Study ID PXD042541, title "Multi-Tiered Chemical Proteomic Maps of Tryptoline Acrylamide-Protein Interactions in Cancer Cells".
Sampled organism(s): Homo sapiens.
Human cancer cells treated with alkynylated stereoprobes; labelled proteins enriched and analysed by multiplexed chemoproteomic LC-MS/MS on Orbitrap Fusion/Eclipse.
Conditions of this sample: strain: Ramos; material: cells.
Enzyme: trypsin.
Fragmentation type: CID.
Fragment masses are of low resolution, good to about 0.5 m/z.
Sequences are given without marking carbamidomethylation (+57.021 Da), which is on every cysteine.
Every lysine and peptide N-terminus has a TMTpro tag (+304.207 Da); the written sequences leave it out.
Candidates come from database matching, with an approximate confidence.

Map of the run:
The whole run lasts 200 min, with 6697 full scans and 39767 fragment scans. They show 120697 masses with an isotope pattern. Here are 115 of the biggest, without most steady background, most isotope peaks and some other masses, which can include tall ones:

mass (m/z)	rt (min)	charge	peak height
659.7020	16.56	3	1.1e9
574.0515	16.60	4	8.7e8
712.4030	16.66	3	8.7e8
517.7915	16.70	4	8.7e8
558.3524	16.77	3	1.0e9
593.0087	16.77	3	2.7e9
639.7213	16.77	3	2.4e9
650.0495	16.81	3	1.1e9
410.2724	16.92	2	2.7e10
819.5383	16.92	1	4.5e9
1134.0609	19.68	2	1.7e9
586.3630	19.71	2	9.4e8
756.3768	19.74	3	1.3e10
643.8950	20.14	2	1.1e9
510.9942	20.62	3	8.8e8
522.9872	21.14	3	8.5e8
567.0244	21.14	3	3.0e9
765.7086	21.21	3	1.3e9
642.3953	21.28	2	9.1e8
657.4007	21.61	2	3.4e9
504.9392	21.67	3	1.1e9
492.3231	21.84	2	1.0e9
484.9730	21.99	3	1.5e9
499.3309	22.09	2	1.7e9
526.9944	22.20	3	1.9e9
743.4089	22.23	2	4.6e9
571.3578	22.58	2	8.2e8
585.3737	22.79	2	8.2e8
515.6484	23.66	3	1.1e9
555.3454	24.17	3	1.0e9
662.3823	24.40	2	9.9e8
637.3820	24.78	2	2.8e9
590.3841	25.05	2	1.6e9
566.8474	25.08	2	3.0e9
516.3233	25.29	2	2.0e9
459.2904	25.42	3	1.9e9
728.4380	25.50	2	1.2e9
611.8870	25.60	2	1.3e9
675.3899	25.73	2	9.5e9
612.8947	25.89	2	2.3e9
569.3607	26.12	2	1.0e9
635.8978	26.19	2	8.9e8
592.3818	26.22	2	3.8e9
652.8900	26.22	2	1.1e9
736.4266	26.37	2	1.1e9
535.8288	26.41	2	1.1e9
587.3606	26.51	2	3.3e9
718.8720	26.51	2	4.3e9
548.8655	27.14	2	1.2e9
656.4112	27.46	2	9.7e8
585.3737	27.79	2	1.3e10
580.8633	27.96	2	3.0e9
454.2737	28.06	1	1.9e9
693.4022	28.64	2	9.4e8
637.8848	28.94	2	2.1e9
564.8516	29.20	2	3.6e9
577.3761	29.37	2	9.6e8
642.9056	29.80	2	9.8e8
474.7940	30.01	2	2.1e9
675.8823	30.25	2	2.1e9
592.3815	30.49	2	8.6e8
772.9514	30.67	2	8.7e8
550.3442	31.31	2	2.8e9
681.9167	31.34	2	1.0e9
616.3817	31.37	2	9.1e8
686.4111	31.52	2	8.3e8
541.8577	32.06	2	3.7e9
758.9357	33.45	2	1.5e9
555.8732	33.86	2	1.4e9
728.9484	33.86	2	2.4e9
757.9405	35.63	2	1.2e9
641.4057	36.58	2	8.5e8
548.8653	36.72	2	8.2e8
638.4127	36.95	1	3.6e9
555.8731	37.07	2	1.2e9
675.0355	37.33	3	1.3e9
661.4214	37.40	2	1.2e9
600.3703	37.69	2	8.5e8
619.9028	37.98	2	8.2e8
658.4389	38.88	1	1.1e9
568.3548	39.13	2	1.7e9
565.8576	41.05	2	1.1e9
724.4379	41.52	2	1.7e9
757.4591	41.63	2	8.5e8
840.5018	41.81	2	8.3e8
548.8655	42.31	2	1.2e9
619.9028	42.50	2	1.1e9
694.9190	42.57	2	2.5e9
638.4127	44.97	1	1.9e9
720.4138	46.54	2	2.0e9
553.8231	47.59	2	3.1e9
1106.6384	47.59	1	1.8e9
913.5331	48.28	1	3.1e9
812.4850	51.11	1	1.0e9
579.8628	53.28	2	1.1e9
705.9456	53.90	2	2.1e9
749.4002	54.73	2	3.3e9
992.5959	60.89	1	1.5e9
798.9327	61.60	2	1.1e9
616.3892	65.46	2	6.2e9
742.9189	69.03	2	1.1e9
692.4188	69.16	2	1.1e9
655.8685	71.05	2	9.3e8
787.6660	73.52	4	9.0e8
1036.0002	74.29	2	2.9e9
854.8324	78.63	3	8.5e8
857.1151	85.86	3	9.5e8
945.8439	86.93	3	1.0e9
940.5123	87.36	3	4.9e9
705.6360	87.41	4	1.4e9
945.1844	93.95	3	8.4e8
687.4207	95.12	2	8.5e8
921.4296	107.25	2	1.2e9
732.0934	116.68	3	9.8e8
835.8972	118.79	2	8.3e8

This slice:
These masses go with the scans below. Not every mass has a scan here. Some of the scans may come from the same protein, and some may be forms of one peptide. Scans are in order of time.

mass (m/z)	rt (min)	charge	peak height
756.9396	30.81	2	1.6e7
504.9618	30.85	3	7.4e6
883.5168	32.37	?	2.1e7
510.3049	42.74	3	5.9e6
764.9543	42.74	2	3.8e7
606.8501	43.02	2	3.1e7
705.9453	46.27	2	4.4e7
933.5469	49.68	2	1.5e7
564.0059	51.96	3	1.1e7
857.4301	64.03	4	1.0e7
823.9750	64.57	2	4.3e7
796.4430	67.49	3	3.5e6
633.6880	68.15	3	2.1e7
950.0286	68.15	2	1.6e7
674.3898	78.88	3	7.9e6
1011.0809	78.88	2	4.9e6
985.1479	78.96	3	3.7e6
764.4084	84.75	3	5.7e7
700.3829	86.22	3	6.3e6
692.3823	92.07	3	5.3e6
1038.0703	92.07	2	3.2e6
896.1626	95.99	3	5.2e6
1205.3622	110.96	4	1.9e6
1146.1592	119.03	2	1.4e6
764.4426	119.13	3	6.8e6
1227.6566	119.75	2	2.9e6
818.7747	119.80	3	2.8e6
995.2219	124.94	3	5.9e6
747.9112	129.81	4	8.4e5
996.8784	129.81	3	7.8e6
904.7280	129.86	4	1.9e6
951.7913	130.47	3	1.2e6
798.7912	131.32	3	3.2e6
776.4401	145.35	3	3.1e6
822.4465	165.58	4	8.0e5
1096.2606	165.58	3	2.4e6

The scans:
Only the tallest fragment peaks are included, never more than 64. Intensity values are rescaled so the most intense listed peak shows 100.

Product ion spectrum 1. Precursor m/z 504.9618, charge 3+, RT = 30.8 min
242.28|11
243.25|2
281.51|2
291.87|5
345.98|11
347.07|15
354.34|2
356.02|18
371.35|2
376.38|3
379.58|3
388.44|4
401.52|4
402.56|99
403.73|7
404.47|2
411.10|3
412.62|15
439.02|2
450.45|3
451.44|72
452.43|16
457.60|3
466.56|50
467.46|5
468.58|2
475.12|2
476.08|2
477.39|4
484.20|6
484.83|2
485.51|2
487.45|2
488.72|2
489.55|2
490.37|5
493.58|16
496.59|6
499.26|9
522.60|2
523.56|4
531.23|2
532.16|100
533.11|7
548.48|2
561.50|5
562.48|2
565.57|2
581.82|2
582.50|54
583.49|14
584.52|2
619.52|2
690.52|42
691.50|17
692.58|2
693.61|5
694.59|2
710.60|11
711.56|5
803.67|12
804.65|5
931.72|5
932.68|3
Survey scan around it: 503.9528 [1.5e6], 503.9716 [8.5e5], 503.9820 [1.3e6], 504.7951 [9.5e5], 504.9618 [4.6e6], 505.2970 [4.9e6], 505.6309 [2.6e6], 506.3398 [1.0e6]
Interpretation: GQAELQMK
Chance of being right: 99%
Protein: Nesprin-2 (SYNE2, Q8WXH0)
What each peak is: 345.98 b4^2, 356.02 y3^2, 402.56 b5^2, 412.62 y4^2, 451.44 y1, 452.43 y1 M+1, 466.56 b6^2, 490.37 b2, 499.26 precursor-18^3, 532.16 b7^2, 561.50 b3, 562.48 b3 M+1, 582.50 y2, 583.49 y2 M+1, 690.52 b4, 691.50 b4 M+1, 710.60 y3, 711.56 y3 M+1, 803.67 b5, 804.65 b5 M+1, 931.72 b6, 932.68 b6 M+1

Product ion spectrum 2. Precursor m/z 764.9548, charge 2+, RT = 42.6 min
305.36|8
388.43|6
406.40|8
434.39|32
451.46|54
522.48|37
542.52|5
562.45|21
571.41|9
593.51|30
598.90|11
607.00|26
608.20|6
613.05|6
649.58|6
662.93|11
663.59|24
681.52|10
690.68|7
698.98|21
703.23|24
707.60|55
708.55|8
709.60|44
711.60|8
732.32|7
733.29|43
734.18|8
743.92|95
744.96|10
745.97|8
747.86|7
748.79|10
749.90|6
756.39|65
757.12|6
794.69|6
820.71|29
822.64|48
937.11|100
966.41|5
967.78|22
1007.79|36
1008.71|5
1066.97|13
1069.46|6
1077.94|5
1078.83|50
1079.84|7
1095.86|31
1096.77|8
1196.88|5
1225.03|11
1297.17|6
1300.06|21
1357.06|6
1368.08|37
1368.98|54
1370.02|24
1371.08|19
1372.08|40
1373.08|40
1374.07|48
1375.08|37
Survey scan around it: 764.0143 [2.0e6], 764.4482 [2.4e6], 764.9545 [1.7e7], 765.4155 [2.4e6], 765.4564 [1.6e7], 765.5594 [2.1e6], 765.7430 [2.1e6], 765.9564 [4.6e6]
Interpretation: EQFLQQK
Chance of being right: 95%
Protein: Golgin subfamily A member 3 (GOLGA3, Q08378)
What each peak is: 406.40 a1, 434.39 b1, 451.46 y1, 562.45 b2, 681.52 a3, 690.68 y3-17, 707.60 y3, 708.55 y3 M+1, 709.60 b3, 756.39 precursor-18^2, 794.69 a4, 820.71 y4, 822.64 b4, 967.78 y5, 1078.83 b6, 1079.84 b6 M+1, 1095.86 y6, 1096.77 y6 M+1

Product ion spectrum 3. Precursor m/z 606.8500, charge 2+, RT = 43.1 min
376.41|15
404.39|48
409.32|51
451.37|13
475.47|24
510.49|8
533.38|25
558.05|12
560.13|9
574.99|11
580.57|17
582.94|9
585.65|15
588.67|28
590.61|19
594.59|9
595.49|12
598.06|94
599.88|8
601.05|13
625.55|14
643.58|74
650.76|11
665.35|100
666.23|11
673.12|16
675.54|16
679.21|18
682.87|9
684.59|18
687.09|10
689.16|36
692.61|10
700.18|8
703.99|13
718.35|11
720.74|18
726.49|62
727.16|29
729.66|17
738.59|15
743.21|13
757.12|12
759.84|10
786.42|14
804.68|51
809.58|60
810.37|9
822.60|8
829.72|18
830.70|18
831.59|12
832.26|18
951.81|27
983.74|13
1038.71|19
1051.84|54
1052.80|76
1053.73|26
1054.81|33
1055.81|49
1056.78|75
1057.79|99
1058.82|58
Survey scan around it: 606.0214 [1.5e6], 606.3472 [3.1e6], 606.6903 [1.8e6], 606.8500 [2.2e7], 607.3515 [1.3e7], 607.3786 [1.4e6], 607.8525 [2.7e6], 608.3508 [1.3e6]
Interpretation: VAISEFSR
Chance of being right: 99%
Protein: Fanconi anemia group G protein (FANCG, O15287)
What each peak is: 376.41 a1, 404.39 b1, 409.32 y3, 475.47 b2, 588.67 b3, 598.06 precursor-18^2, 625.55 y5, 675.54 b4, 738.59 y6, 804.68 b5, 809.58 y7, 951.81 b6, 1038.71 b7

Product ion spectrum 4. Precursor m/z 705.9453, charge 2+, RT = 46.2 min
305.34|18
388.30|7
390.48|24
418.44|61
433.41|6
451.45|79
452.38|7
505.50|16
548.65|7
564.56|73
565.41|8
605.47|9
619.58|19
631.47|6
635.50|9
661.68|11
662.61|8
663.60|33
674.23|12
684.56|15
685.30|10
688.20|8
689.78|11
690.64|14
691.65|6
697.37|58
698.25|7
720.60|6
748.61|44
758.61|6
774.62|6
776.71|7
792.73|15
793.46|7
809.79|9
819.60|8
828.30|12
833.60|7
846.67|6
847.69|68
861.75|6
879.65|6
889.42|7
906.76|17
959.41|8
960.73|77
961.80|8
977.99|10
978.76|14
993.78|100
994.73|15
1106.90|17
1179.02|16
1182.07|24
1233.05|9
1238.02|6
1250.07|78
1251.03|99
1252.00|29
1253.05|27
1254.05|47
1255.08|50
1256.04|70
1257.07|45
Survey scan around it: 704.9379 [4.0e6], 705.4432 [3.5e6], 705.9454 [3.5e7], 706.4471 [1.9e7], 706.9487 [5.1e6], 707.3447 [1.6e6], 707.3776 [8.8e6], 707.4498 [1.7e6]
Interpretation: ISNEVLK
Chance of being right: 99%
Protein: Nesprin-2 (SYNE2, Q8WXH0)
What each peak is: 390.48 a1, 418.44 b1, 433.41 y1-18, 451.45 y1, 452.38 y1 M+1, 505.50 b2, 564.56 y2, 565.41 y2 M+1, 619.58 b3, 663.60 y3, 697.37 precursor-18^2, 720.60 a4, 748.61 b4, 774.62 y4-18, 792.73 y4, 819.60 a5, 847.69 b5, 906.76 y5, 960.73 b6, 961.80 b6 M+1, 993.78 y6, 994.73 y6 M+1

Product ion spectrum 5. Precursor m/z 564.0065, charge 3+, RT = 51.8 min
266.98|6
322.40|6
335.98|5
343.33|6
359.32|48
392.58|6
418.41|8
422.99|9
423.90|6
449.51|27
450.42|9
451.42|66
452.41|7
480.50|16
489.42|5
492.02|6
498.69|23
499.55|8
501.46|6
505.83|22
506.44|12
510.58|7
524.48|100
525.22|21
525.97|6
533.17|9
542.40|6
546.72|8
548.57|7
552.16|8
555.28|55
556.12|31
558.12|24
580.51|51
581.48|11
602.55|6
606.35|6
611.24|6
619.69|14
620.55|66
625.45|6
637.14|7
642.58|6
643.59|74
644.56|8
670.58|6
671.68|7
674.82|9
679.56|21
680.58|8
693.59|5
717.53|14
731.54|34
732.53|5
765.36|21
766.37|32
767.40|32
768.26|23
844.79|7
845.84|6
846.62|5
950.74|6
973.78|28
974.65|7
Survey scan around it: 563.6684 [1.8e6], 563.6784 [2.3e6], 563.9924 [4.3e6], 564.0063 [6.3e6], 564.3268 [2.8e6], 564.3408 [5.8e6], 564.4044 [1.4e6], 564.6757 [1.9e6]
Interpretation: LALELEHEK
Chance of being right: 99%
Protein: Golgin subfamily A member 3 (GOLGA3, Q08378)
What each peak is: 359.32 y3^2, 418.41 b1, 422.99 b5^2, 451.42 y1, 452.41 y1 M+1, 480.50 y5^2, 489.42 b2, 558.12 precursor-18^3, 580.51 y2, 581.48 y2 M+1, 602.55 b3, 620.55 b8^2, 637.14 y8^2, 717.53 y3, 731.54 b4, 732.53 b4 M+1, 973.78 b6, 974.65 b6 M+1

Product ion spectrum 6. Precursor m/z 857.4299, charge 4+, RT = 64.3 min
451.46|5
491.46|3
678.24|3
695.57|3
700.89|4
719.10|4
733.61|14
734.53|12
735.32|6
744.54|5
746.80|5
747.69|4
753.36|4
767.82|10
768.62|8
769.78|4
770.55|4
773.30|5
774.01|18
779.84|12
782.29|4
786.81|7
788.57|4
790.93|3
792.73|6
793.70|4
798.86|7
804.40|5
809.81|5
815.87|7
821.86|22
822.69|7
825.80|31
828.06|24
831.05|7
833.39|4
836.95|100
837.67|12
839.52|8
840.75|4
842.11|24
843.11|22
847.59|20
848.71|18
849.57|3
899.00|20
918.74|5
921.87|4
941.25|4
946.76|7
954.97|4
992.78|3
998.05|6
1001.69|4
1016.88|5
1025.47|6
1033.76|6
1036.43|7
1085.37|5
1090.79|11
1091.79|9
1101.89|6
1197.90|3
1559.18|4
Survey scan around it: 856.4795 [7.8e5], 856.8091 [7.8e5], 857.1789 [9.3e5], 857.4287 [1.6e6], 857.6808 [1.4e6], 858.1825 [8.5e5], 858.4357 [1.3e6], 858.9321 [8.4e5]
Interpretation: TEQGGAHFSVSSLAEGSVTSVGSVNPAENFR as its M+1 isotope
Chance of being right: 90%
Protein: X-ray repair cross-complementing protein 5 (XRCC5, P13010)
What each peak is: 733.61 y6, 847.59 y7, 946.76 y8, 1025.47 b18^2, 1033.76 y9, 1090.79 y10, 1091.79 y10 M+1

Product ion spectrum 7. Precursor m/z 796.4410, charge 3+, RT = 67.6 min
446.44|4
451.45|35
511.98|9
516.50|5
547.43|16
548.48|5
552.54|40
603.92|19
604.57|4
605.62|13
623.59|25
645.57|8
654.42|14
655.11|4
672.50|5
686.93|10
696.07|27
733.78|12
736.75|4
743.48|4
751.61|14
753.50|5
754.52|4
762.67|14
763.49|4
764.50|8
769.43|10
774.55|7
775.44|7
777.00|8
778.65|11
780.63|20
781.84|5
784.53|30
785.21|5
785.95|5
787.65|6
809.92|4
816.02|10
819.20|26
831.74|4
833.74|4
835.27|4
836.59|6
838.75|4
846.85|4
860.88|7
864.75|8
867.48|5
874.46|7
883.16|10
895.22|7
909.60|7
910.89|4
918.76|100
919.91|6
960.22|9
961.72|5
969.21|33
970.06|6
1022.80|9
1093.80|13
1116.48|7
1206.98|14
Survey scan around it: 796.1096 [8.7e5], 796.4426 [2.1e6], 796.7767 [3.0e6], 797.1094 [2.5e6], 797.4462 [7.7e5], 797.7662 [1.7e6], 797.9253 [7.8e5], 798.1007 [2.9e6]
Interpretation: AGNQSM[Oxidation]IALTTDLQATK
Chance of being right: 99%
Protein: Nesprin-2 (SYNE2, Q8WXH0)
What each peak is: 451.45 y1, 511.98 b7^2, 547.43 b3 or b8^2, 552.54 y2, 603.92 b9^2, 605.62 y3-18, 623.59 y3, 654.42 b10^2, 696.07 b11-18^2, 751.61 y4, 762.67 b5 or b12^2, 819.20 b13^2, 864.75 y5, 883.16 b14^2, 909.60 b6, 918.76 b15^2, 960.22 b16-18^2, 961.72 y6-18, 969.21 b16^2, 1022.80 b7, 1093.80 b8, 1206.98 b9

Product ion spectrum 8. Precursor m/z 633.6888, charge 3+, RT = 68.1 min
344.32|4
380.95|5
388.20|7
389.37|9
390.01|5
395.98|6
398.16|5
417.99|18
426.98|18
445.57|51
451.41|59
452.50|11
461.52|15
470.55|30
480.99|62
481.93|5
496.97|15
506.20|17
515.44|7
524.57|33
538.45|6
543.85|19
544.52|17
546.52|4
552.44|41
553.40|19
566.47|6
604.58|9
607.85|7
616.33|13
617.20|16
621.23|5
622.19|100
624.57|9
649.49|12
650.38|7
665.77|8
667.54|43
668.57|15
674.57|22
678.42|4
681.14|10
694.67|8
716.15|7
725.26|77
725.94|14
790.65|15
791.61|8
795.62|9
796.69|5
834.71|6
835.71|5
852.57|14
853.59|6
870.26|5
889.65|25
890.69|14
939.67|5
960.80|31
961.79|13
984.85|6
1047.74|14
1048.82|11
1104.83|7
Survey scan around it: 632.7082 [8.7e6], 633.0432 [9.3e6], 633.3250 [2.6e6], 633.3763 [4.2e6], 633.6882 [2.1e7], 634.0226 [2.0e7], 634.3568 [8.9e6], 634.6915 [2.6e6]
Interpretation: GLEWVASGQDTK
Chance of being right: 99%
Protein: Fanconi anemia group G protein (FANCG, O15287)
What each peak is: 426.98 y5^2, 445.57 b5^2, 451.41 y1, 452.50 y1 M+1, 461.52 y6-18^2, 470.55 y6^2, 480.99 b6^2, 496.97 y7-18^2, 506.20 y7^2, 515.44 b7-18^2, 524.57 b7^2, 546.52 y8-18^2, 552.44 y2, 553.40 y2 M+1, 604.58 b3, 617.20 b9^2, 649.49 y3-18, 650.38 y3-18 M+1, 667.54 y3, 668.57 y3 M+1, 674.57 b10^2, 716.15 b11-18^2, 725.26 b11^2, 790.65 b4, 791.61 b4 M+1, 795.62 y4, 796.69 y4 M+1, 852.57 y5, 853.59 y5 M+1, 889.65 b5, 890.69 b5 M+1, 939.67 y6, 960.80 b6, 961.79 b6 M+1, 1047.74 b7, 1048.82 b7 M+1, 1104.83 b8

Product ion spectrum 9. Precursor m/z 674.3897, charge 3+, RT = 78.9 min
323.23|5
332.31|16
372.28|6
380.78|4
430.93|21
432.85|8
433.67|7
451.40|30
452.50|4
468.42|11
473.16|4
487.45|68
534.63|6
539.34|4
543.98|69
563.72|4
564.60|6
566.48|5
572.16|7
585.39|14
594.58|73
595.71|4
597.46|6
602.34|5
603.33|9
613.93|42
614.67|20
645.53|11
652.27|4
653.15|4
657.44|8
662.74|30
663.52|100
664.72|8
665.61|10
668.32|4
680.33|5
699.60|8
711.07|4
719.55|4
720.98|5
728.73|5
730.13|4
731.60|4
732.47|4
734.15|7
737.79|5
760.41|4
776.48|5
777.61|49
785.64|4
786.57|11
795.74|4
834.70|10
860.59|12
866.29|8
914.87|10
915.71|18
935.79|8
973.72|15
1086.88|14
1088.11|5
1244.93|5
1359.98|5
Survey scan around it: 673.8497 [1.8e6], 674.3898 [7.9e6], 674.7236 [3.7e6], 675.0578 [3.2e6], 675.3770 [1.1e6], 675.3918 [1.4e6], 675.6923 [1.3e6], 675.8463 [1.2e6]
Interpretation: QGLQELITGNPDK
Chance of being right: 99%
Protein: Fanconi anemia group G protein (FANCG, O15287)
What each peak is: 332.31 y3^2, 430.93 b5^2, 451.40 y1, 452.50 y1 M+1, 468.42 y6^2, 487.45 b6^2, 543.98 b7^2, 566.48 y2, 585.39 b8-18^2 or b3-18, 594.58 b8^2, 613.93 b9-18^2, 645.53 y3-18, 663.52 y3, 664.72 y3 M+1, 719.55 b11-18^2, 728.73 b11^2, 731.60 b4, 777.61 y4, 834.70 y5, 860.59 b5, 973.72 b6, 1086.88 b7, 1244.93 b9

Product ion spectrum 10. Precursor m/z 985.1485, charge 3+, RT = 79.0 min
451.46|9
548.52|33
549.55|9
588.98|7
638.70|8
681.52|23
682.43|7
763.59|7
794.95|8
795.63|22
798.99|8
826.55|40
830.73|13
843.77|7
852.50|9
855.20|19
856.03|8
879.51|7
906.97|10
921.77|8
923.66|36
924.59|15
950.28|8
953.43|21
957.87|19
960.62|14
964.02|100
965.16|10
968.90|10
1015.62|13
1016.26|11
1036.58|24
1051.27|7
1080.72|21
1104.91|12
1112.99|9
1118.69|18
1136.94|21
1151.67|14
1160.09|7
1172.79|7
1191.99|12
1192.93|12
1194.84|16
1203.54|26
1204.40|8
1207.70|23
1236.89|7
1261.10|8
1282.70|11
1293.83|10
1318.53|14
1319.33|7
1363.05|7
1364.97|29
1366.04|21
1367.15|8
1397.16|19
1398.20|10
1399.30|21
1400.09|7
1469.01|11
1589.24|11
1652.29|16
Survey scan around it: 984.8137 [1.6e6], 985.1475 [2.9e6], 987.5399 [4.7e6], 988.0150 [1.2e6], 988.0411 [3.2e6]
Interpretation: GFGDGGGAPSWAPEDAWM[Oxidation]GTHPK as its M+1 isotope
Chance of being right: 90%
Also possible: GFGDGGGAPSWAPEDAW[Oxidation]MGTHPK as its M+1 isotope 5%
Same sequence; the site is what is uncertain.
Protein: tRNA-splicing endonuclease subunit Sen15 (TSEN15, Q8WW01)
What each peak is (top candidate): 451.46 y1, 548.52 y2, 549.55 y2 M+1, 588.98 y7^2, 638.70 b11-18^2, 681.52 b4, 682.43 b4 M+1, 794.95 y11^2, 826.55 y5-17, 830.73 y12^2, 843.77 y5, 852.50 b7, 923.66 b8 or y13^2, 1015.62 y15^2, 1051.27 y16^2, 1136.94 y19^2, 1293.83 b11, 1364.97 b12, 1366.04 b12 M+1

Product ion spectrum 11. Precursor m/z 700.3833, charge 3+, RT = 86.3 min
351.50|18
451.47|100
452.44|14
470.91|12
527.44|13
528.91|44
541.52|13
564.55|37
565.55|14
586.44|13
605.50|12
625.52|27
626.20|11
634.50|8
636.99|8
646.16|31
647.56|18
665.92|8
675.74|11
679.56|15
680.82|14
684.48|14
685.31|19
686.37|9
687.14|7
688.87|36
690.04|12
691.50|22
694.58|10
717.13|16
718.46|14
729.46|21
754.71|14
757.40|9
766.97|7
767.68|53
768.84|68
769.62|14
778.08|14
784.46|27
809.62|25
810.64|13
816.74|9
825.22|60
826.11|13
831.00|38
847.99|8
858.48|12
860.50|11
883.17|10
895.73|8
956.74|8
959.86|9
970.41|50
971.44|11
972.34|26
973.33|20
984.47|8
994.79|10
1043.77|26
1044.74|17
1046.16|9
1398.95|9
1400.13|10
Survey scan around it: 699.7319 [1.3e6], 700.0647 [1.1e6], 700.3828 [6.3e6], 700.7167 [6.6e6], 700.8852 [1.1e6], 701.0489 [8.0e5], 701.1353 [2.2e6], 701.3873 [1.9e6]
Interpretation: EIFDFSPEEHLK
Chance of being right: 99%
Protein: Nesprin-2 (SYNE2, Q8WXH0)
What each peak is: 351.50 y3^2, 451.47 y1, 452.44 y1 M+1, 528.91 y6^2, 564.55 y2, 565.55 y2 M+1, 646.16 y8^2, 694.58 b3, 768.84 b10^2, 809.62 b4, 810.64 b4 M+1, 825.22 b11^2, 956.74 b5, 1043.77 b6, 1044.74 b6 M+1, 1398.95 b9, 1400.13 b9 M+1

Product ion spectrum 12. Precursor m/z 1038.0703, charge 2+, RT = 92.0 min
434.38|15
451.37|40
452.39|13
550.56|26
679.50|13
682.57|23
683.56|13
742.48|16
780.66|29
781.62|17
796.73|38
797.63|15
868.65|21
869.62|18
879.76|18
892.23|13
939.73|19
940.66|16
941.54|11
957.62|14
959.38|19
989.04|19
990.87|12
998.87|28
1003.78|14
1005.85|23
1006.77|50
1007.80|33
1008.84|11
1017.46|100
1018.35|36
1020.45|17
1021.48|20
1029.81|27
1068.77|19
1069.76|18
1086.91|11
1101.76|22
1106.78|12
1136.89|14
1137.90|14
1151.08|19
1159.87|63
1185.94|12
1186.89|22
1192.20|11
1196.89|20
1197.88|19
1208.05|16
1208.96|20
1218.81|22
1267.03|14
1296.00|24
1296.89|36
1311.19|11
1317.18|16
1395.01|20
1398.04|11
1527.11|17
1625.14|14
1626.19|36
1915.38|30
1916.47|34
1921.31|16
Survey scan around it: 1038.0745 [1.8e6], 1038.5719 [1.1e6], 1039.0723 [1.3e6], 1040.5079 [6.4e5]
Interpretation: ETFWAEQVTEVK
Chance of being right: 99%
Protein: Nesprin-2 (SYNE2, Q8WXH0)
What each peak is: 434.38 b1, 451.37 y1, 452.39 y1 M+1, 550.56 y2, 679.50 y3, 682.57 b3, 683.56 b3 M+1, 780.66 y4, 781.62 y4 M+1, 868.65 b4, 879.76 y5, 939.73 b5, 1007.80 y6, 1008.84 y6 M+1, 1068.77 b6, 1136.89 y7, 1196.89 b7

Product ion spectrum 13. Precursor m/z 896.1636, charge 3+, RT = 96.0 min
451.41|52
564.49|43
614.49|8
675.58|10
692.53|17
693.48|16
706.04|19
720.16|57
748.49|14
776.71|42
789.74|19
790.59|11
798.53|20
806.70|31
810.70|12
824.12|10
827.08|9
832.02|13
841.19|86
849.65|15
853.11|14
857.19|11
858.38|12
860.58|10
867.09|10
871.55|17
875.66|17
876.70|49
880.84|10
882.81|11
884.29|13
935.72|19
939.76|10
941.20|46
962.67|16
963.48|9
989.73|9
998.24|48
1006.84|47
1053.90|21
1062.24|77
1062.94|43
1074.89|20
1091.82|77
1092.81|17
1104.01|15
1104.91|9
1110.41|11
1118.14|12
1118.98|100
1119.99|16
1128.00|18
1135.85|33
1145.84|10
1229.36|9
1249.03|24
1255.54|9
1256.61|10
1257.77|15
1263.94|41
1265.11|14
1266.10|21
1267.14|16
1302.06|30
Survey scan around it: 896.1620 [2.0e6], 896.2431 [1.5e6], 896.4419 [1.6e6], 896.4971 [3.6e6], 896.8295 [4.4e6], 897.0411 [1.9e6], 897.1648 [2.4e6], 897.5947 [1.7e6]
Interpretation: QWETLEPLHLEAENQIK
Chance of being right: 99%
Protein: Nesprin-2 (SYNE2, Q8WXH0)
What each peak is: 451.41 y1, 564.49 y2, 692.53 y3, 720.16 b9^2, 748.49 b3, 776.71 b10^2, 789.74 y4-17 or y11-18^2, 798.53 y11^2, 806.70 y4, 841.19 b11^2, 849.65 b4, 876.70 b12^2, 935.72 y5, 941.20 b13^2, 962.67 b5, 963.48 b5 M+1, 998.24 b14^2, 1006.84 y6, 1062.24 b15^2, 1091.82 b6, 1092.81 b6 M+1, 1118.98 b16^2, 1128.00 y16^2, 1135.85 y7, 1249.03 y8, 1302.06 b8

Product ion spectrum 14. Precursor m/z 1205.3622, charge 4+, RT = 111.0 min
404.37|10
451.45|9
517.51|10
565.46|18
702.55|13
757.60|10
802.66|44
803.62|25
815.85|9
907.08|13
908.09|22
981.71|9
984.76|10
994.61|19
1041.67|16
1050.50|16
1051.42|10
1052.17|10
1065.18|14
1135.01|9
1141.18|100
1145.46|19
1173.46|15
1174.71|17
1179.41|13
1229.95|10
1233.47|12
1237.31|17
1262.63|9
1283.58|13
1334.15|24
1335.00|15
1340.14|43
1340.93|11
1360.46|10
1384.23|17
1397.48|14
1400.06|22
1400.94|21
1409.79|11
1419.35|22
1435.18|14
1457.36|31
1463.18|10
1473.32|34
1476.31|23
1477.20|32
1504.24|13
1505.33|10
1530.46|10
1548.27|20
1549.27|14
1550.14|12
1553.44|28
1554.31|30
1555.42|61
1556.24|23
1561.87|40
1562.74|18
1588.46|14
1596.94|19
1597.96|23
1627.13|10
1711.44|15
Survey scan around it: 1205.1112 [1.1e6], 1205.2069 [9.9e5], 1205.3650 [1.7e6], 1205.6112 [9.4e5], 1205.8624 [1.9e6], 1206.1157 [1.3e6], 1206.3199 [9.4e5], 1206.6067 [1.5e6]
Interpretation: VLNGNPQQEDGGLAGITEQQSGAFDRWEMIQAQELHNK as its M+1 isotope
Chance of being right: 30%
Protein: Nesprin-2 (SYNE2, Q8WXH0), if the peptide is right
What each peak is: 404.37 b1, 451.45 y1, 517.51 b2, 565.46 y2, 702.55 y3, 802.66 b5, 803.62 b5 M+1, 815.85 y4, 1627.13 b13 or y11-18

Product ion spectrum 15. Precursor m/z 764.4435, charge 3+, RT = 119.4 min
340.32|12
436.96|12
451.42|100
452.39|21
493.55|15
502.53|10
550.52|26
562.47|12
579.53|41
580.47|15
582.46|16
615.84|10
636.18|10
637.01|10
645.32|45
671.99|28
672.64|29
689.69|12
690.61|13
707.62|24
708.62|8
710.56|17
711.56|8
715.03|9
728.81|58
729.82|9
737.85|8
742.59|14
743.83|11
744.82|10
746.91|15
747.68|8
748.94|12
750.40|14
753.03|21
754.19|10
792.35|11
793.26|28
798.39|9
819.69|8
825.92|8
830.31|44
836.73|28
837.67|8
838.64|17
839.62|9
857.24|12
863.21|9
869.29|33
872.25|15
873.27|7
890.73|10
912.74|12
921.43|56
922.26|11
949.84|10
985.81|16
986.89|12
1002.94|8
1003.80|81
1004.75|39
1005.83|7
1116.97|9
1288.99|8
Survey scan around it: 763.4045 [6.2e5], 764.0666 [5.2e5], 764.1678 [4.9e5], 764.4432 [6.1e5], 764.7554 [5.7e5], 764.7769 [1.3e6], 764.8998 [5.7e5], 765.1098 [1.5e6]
Interpretation: VDVANSLPELLEQQK
Chance of being right: 99%
Protein: Nesprin-2 (SYNE2, Q8WXH0)
What each peak is: 451.42 y1, 452.39 y1 M+1, 493.55 b7-18^2, 502.53 b7^2, 562.47 y2-17, 579.53 y2, 580.47 y2 M+1, 615.84 b9^2, 645.32 y8^2, 671.99 b10^2, 689.69 b4 or y3-18, 690.61 y3-17, 707.62 y3, 708.62 y3 M+1, 728.81 b11^2, 793.26 b12^2 or y11-18^2, 819.69 y4-17, 836.73 y4, 857.24 b13^2, 890.73 b6, 921.43 b14^2, 949.84 y5, 1003.80 b7, 1004.75 b7 M+1, 1288.99 y8

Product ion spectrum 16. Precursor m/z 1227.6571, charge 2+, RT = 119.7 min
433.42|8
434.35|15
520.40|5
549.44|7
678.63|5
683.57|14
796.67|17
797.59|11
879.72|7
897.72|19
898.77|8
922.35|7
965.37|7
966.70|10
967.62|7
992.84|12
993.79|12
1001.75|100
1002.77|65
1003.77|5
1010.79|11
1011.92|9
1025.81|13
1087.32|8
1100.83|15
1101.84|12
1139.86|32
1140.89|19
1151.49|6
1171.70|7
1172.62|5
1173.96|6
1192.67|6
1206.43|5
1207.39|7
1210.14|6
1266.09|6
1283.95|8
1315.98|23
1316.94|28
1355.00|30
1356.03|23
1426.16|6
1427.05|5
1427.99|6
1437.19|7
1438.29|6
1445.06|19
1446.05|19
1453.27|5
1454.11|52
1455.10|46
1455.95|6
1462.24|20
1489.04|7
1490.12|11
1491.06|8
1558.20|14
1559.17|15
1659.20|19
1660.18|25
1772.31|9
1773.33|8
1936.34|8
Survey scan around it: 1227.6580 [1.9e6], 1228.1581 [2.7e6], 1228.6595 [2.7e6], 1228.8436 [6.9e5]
Interpretation: QSYLTLESGAVPLLEDTASR
Chance of being right: 99%
Protein: Nesprin-2 (SYNE2, Q8WXH0)
What each peak is: 433.42 b1, 434.35 y4, 520.40 b2, 549.44 y5, 678.63 y6, 683.57 b3, 796.67 b4, 797.59 b4 M+1, 879.72 b5-18, 897.72 b5, 898.77 b5 M+1, 992.84 b6-18, 993.79 b6-17, 1001.75 y9, 1002.77 y9 M+1, 1010.79 b6, 1100.83 y10, 1101.84 y10 M+1, 1139.86 b7, 1140.89 b7 M+1, 1171.70 y11, 1172.62 y11 M+1, 1283.95 b9, 1315.98 y13, 1355.00 b10, 1356.03 b10 M+1, 1426.16 a11, 1427.99 y14-17, 1445.06 y14, 1446.05 y14 M+1, 1454.11 b11, 1455.10 b11 M+1, 1558.20 y15, 1559.17 y15 M+1, 1659.20 y16, 1772.31 y17, 1773.33 y17 M+1

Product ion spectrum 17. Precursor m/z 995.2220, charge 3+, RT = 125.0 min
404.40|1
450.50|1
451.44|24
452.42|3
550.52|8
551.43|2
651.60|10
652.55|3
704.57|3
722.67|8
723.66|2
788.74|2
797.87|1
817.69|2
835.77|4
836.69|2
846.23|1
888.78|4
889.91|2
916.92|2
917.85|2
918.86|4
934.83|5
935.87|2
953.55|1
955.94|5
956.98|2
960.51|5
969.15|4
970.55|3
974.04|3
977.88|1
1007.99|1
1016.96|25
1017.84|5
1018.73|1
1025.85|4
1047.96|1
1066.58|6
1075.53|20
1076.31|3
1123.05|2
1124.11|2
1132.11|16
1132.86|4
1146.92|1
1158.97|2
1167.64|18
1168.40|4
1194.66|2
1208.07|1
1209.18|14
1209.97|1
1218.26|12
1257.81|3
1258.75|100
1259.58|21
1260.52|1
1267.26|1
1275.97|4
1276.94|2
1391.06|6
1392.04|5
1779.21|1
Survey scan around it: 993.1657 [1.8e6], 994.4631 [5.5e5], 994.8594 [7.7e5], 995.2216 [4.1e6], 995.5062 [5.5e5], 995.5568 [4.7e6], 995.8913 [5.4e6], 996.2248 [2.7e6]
Interpretation: VLNGTVEEEDPYQGTIVLATVK
Chance of being right: 99%
Protein: Methionine synthase (MTR, Q99707)
What each peak is: 451.44 y1, 452.42 y1 M+1, 550.52 y2, 551.43 y2 M+1, 651.60 y3, 652.55 y3 M+1, 704.57 y4-18, 722.67 y4, 723.66 y4 M+1, 835.77 y5, 836.69 y5 M+1, 888.78 b6, 889.91 b6 M+1, 916.92 y6-18, 917.85 y6-18 M+1, 918.86 b14^2, 934.83 y6, 935.87 y6 M+1, 969.15 b15^2, 1016.96 b16-18^2, 1025.85 b16^2, 1075.53 b17^2, 1257.81 b9-18, 1275.97 b9, 1276.94 b9 M+1, 1391.06 b10, 1392.04 b10 M+1

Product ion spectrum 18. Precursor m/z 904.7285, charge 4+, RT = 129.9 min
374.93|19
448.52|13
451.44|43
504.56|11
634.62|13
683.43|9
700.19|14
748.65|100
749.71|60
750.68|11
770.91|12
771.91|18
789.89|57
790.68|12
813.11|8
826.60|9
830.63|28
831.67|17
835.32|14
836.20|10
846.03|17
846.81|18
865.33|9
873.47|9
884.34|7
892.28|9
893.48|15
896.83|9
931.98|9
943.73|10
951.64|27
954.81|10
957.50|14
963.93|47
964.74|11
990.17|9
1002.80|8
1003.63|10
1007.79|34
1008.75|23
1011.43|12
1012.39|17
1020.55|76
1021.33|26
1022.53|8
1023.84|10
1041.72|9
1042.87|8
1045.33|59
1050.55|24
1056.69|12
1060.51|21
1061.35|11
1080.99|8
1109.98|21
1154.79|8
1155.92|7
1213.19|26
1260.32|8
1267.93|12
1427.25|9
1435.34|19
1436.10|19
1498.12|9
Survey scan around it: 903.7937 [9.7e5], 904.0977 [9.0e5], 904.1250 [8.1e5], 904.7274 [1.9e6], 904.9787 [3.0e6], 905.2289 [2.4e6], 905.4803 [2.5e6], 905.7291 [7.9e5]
Interpretation: TVGTQDTPYMVNGQEIPADTLGQFPSIK
Chance of being right: 90%
Protein: Golgin subfamily A member 3 (GOLGA3, Q08378)
What each peak is: 374.93 y4^2, 448.52 y5^2, 451.44 y1, 634.62 y3-17 or b9^2, 748.65 y4, 749.71 y4 M+1, 789.89 y12^2, 954.81 b15-18^2, 963.93 b15^2, 1007.79 b7, 1008.75 b7 M+1, 1023.84 y6, 1060.51 y17^2, 1080.99 y7, 1109.98 y18^2, 1267.93 b9

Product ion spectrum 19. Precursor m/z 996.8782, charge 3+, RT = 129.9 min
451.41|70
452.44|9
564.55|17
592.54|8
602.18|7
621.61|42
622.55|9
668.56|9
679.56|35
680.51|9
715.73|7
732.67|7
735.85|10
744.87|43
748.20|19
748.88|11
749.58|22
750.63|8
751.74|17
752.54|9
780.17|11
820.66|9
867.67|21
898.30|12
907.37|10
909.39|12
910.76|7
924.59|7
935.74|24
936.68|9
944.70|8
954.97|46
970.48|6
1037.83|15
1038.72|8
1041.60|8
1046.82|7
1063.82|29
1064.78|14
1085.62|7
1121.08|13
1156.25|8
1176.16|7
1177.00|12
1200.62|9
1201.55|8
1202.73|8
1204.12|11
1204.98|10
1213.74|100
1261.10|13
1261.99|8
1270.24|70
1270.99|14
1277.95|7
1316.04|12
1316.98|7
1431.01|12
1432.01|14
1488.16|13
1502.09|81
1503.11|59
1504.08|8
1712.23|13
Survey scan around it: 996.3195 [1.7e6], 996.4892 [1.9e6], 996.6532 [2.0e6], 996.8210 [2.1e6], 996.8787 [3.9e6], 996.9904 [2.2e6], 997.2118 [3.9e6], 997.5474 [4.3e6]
Interpretation: TWSPPAEELDAPLTLQDAQGLK
Chance of being right: 99%
Protein: Fanconi anemia group G protein (FANCG, O15287)
What each peak is: 451.41 y1, 452.44 y1 M+1, 564.55 y2, 592.54 b2, 602.18 b8^2, 621.61 y3, 622.55 y3 M+1, 679.56 b3, 680.51 b3 M+1, 732.67 y4-17, 735.85 y11-18^2, 744.87 y11^2, 749.58 y4, 750.63 y4 M+1, 751.74 b11^2, 780.17 y12^2, 820.66 y5, 898.30 b14-18^2, 907.37 b14^2, 935.74 y6, 936.68 y6 M+1, 944.70 b6, 954.97 b15-18^2, 1046.82 y7-17, 1063.82 y7, 1064.78 y7 M+1, 1177.00 y8, 1202.73 b8, 1277.95 y9, 1316.04 b9, 1316.98 b9 M+1, 1431.01 b10, 1488.16 y11, 1502.09 b11, 1503.11 b11 M+1, 1712.23 b13

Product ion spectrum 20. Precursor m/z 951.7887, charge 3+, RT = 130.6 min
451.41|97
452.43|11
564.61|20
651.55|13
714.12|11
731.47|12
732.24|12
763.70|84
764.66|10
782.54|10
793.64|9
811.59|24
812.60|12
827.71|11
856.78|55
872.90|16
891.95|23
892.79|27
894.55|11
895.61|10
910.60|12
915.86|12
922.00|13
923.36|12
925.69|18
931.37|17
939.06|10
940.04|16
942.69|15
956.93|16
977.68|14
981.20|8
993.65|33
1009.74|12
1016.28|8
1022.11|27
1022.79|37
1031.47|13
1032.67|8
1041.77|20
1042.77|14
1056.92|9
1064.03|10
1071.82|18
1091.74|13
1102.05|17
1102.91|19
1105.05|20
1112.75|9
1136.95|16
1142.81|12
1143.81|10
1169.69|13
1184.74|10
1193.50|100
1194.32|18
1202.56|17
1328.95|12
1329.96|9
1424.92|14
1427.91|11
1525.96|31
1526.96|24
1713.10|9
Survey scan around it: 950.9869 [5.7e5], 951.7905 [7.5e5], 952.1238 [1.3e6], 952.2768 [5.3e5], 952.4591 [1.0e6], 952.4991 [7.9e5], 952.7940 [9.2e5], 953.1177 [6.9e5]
Interpretation: DNCEAFQEQVWAEMCSIK
Chance of being right: 99%
Protein: Nesprin-2 (SYNE2, Q8WXH0)
What each peak is: 451.41 y1, 452.43 y1 M+1, 564.61 y2, 651.55 y3, 714.12 b9^2, 763.70 b10^2, 793.64 y4-18, 811.59 y4, 812.60 y4 M+1, 856.78 b11^2, 894.55 b5, 925.69 y5-17, 942.69 y5, 1016.28 y14^2, 1022.11 b14^2, 1041.77 b6, 1042.77 b6 M+1, 1071.82 y6, 1102.05 b15^2, 1142.81 y7, 1143.81 y7 M+1, 1169.69 b7, 1193.50 b17-18^2, 1328.95 y8, 1329.96 y8 M+1, 1427.91 y9, 1525.96 b10, 1526.96 b10 M+1

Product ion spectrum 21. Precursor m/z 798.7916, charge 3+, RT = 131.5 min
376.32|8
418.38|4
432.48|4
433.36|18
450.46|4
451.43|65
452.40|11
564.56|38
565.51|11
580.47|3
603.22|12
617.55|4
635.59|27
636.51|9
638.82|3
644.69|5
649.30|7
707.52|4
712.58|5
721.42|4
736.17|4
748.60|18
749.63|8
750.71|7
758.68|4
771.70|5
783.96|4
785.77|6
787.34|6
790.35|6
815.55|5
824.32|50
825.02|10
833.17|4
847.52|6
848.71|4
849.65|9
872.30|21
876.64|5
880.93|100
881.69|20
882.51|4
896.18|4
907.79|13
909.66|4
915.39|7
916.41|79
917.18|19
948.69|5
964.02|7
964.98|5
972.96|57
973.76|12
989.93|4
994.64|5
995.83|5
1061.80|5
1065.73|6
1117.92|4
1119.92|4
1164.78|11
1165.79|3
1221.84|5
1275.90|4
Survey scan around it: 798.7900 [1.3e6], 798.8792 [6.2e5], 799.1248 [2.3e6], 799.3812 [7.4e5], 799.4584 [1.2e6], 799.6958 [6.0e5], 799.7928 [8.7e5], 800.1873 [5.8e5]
Interpretation: LLLDCQDIENQLAIK
Chance of being right: 99%
Protein: Nesprin-2 (SYNE2, Q8WXH0)
What each peak is: 418.38 b1, 433.36 y1-18, 451.43 y1, 452.40 y1 M+1, 564.56 y2, 565.51 y2 M+1, 635.59 y3, 636.51 y3 M+1, 644.69 b3, 748.60 y4, 749.63 y4 M+1, 824.32 b11^2, 876.64 y5, 880.93 b12^2, 916.41 b13^2, 972.96 b14^2, 1119.92 y7, 1275.90 b8

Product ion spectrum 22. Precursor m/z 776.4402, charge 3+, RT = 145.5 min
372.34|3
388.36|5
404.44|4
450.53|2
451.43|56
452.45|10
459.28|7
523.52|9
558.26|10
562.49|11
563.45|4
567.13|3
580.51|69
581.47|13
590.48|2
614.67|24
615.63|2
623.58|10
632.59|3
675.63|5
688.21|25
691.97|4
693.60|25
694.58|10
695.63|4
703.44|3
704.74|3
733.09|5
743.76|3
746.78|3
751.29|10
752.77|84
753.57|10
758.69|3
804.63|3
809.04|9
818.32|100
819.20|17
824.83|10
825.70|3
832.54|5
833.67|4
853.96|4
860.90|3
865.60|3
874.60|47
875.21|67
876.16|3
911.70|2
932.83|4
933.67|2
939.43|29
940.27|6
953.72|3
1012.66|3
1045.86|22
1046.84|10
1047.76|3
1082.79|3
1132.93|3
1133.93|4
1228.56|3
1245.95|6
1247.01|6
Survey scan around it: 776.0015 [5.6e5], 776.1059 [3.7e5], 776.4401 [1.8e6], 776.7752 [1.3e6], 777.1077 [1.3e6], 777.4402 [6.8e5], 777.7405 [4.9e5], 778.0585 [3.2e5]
Interpretation: VLQTADISIEEMIEK
Chance of being right: 99%
Protein: Nesprin-2 (SYNE2, Q8WXH0)
What each peak is: 404.44 b1, 451.43 y1, 452.45 y1 M+1, 523.52 b7^2, 562.49 y2-18, 567.13 b8^2, 580.51 y2, 581.47 y2 M+1, 614.67 b9-18^2, 623.58 b9^2, 675.63 y3-18, 688.21 b10^2, 693.60 y3, 694.58 y3 M+1, 752.77 b11^2, 809.04 b12-18^2, 818.32 b12^2, 865.60 b13-18^2, 874.60 b13^2, 939.43 b14^2, 1045.86 b7, 1046.84 b7 M+1, 1082.79 y6, 1245.95 b9

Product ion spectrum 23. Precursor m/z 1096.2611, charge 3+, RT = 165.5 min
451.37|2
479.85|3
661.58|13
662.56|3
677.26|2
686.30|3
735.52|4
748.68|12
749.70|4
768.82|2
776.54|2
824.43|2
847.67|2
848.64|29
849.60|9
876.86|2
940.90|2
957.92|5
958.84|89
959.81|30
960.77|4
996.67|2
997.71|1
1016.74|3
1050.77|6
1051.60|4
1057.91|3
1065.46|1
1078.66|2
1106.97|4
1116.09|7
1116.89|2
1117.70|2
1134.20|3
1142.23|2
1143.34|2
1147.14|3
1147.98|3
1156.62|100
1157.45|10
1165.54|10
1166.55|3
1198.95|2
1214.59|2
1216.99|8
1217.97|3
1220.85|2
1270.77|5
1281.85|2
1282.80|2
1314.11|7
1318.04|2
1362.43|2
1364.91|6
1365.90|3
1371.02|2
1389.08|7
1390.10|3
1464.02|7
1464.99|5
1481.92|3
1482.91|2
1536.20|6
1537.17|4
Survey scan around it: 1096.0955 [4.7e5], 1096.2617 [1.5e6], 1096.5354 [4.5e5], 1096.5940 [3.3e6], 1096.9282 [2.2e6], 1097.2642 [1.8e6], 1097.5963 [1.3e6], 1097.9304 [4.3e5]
Interpretation: SDVEIPATVTAFSFEDDTVPLSPLK
Chance of being right: 99%
Protein: Gamma-adducin (ADD3, Q9UEY8)
What each peak is: 451.37 y1, 661.58 y3, 662.56 y3 M+1, 735.52 b4, 748.68 y4, 749.70 y4 M+1, 768.82 b12^2, 848.64 b5, 849.60 b5 M+1, 940.90 y6-18, 958.84 y6, 959.81 y6 M+1, 1016.74 b7, 1057.91 y7, 1165.54 b19^2, 1198.95 b9-18, 1216.99 b9, 1217.97 b9 M+1, 1314.11 b22^2, 1318.04 b10, 1536.20 b12, 1537.17 b12 M+1

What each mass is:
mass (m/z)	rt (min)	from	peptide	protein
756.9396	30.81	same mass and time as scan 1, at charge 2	GQAELQMK	SYNE2
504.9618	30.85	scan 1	GQAELQMK	SYNE2
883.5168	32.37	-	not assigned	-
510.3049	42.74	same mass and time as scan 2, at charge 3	EQFLQQK	GOLGA3
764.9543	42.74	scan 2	EQFLQQK	GOLGA3
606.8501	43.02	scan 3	VAISEFSR	FANCG
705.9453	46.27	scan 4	ISNEVLK	SYNE2
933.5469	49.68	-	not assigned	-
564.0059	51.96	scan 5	LALELEHEK	GOLGA3
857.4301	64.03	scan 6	TEQGGAHFSVSSLAEGSVTSVGSVNPAENFR as its M+1 isotope	XRCC5
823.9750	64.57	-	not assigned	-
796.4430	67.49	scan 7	AGNQSM[Oxidation]IALTTDLQATK	SYNE2
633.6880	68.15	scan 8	GLEWVASGQDTK	FANCG
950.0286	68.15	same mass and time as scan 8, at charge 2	GLEWVASGQDTK	FANCG
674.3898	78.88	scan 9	QGLQELITGNPDK	FANCG
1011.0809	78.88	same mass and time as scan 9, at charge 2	QGLQELITGNPDK	FANCG
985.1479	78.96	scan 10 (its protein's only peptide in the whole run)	GFGDGGGAPSWAPEDAWM[Oxidation]GTHPK as its M+1 isotope (site uncertain)	TSEN15 (rests on one peptide)
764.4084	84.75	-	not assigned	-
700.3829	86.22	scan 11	EIFDFSPEEHLK	SYNE2
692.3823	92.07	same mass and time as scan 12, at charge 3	ETFWAEQVTEVK	SYNE2
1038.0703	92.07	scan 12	ETFWAEQVTEVK	SYNE2
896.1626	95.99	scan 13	QWETLEPLHLEAENQIK	SYNE2
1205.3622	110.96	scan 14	VLNGNPQQEDGGLAGITEQQSGAFDRWEMIQAQELHNK as its M+1 isotope (only a guess)	SYNE2, if the peptide is right
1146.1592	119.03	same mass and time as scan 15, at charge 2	VDVANSLPELLEQQK	SYNE2
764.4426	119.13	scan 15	VDVANSLPELLEQQK	SYNE2
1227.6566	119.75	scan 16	QSYLTLESGAVPLLEDTASR	SYNE2
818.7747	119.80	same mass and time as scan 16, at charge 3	QSYLTLESGAVPLLEDTASR	SYNE2
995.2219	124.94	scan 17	VLNGTVEEEDPYQGTIVLATVK	MTR
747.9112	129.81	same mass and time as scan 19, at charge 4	TWSPPAEELDAPLTLQDAQGLK	FANCG
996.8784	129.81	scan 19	TWSPPAEELDAPLTLQDAQGLK	FANCG
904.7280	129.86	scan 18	TVGTQDTPYMVNGQEIPADTLGQFPSIK	GOLGA3
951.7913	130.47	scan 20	DNCEAFQEQVWAEMCSIK	SYNE2
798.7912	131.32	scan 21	LLLDCQDIENQLAIK	SYNE2
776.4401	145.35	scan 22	VLQTADISIEEMIEK	SYNE2
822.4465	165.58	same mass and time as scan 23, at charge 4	SDVEIPATVTAFSFEDDTVPLSPLK	ADD3
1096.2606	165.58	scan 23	SDVEIPATVTAFSFEDDTVPLSPLK	ADD3

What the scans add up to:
- Scans 1, 4, 7, 11, 12, 13, 15, 16, 20, 21 and 22: 11 peptides of Nesprin-2 (SYNE2, Q8WXH0). These scans cover residues 2660-2676, 2684-2691, 2712-2728, 3190-3207, 3675-3681, 3917-3928, 4809-4820, 5208-5222, 5231-5250, 5618-5632 and 5940-5954 of its 6885 residues. Scan 14 may belong here too.
- Scans 2, 5 and 18: 3 peptides of Golgin subfamily A member 3 (GOLGA3, Q08378). These scans cover residues 335-362, 843-849 and 1110-1118 of its 1498 residues.
- Scans 3, 8, 9 and 19: 4 peptides of Fanconi anemia group G protein (FANCG, O15287). These scans cover residues 183-204, 215-227, 471-478 and 521-532 of its 622 residues.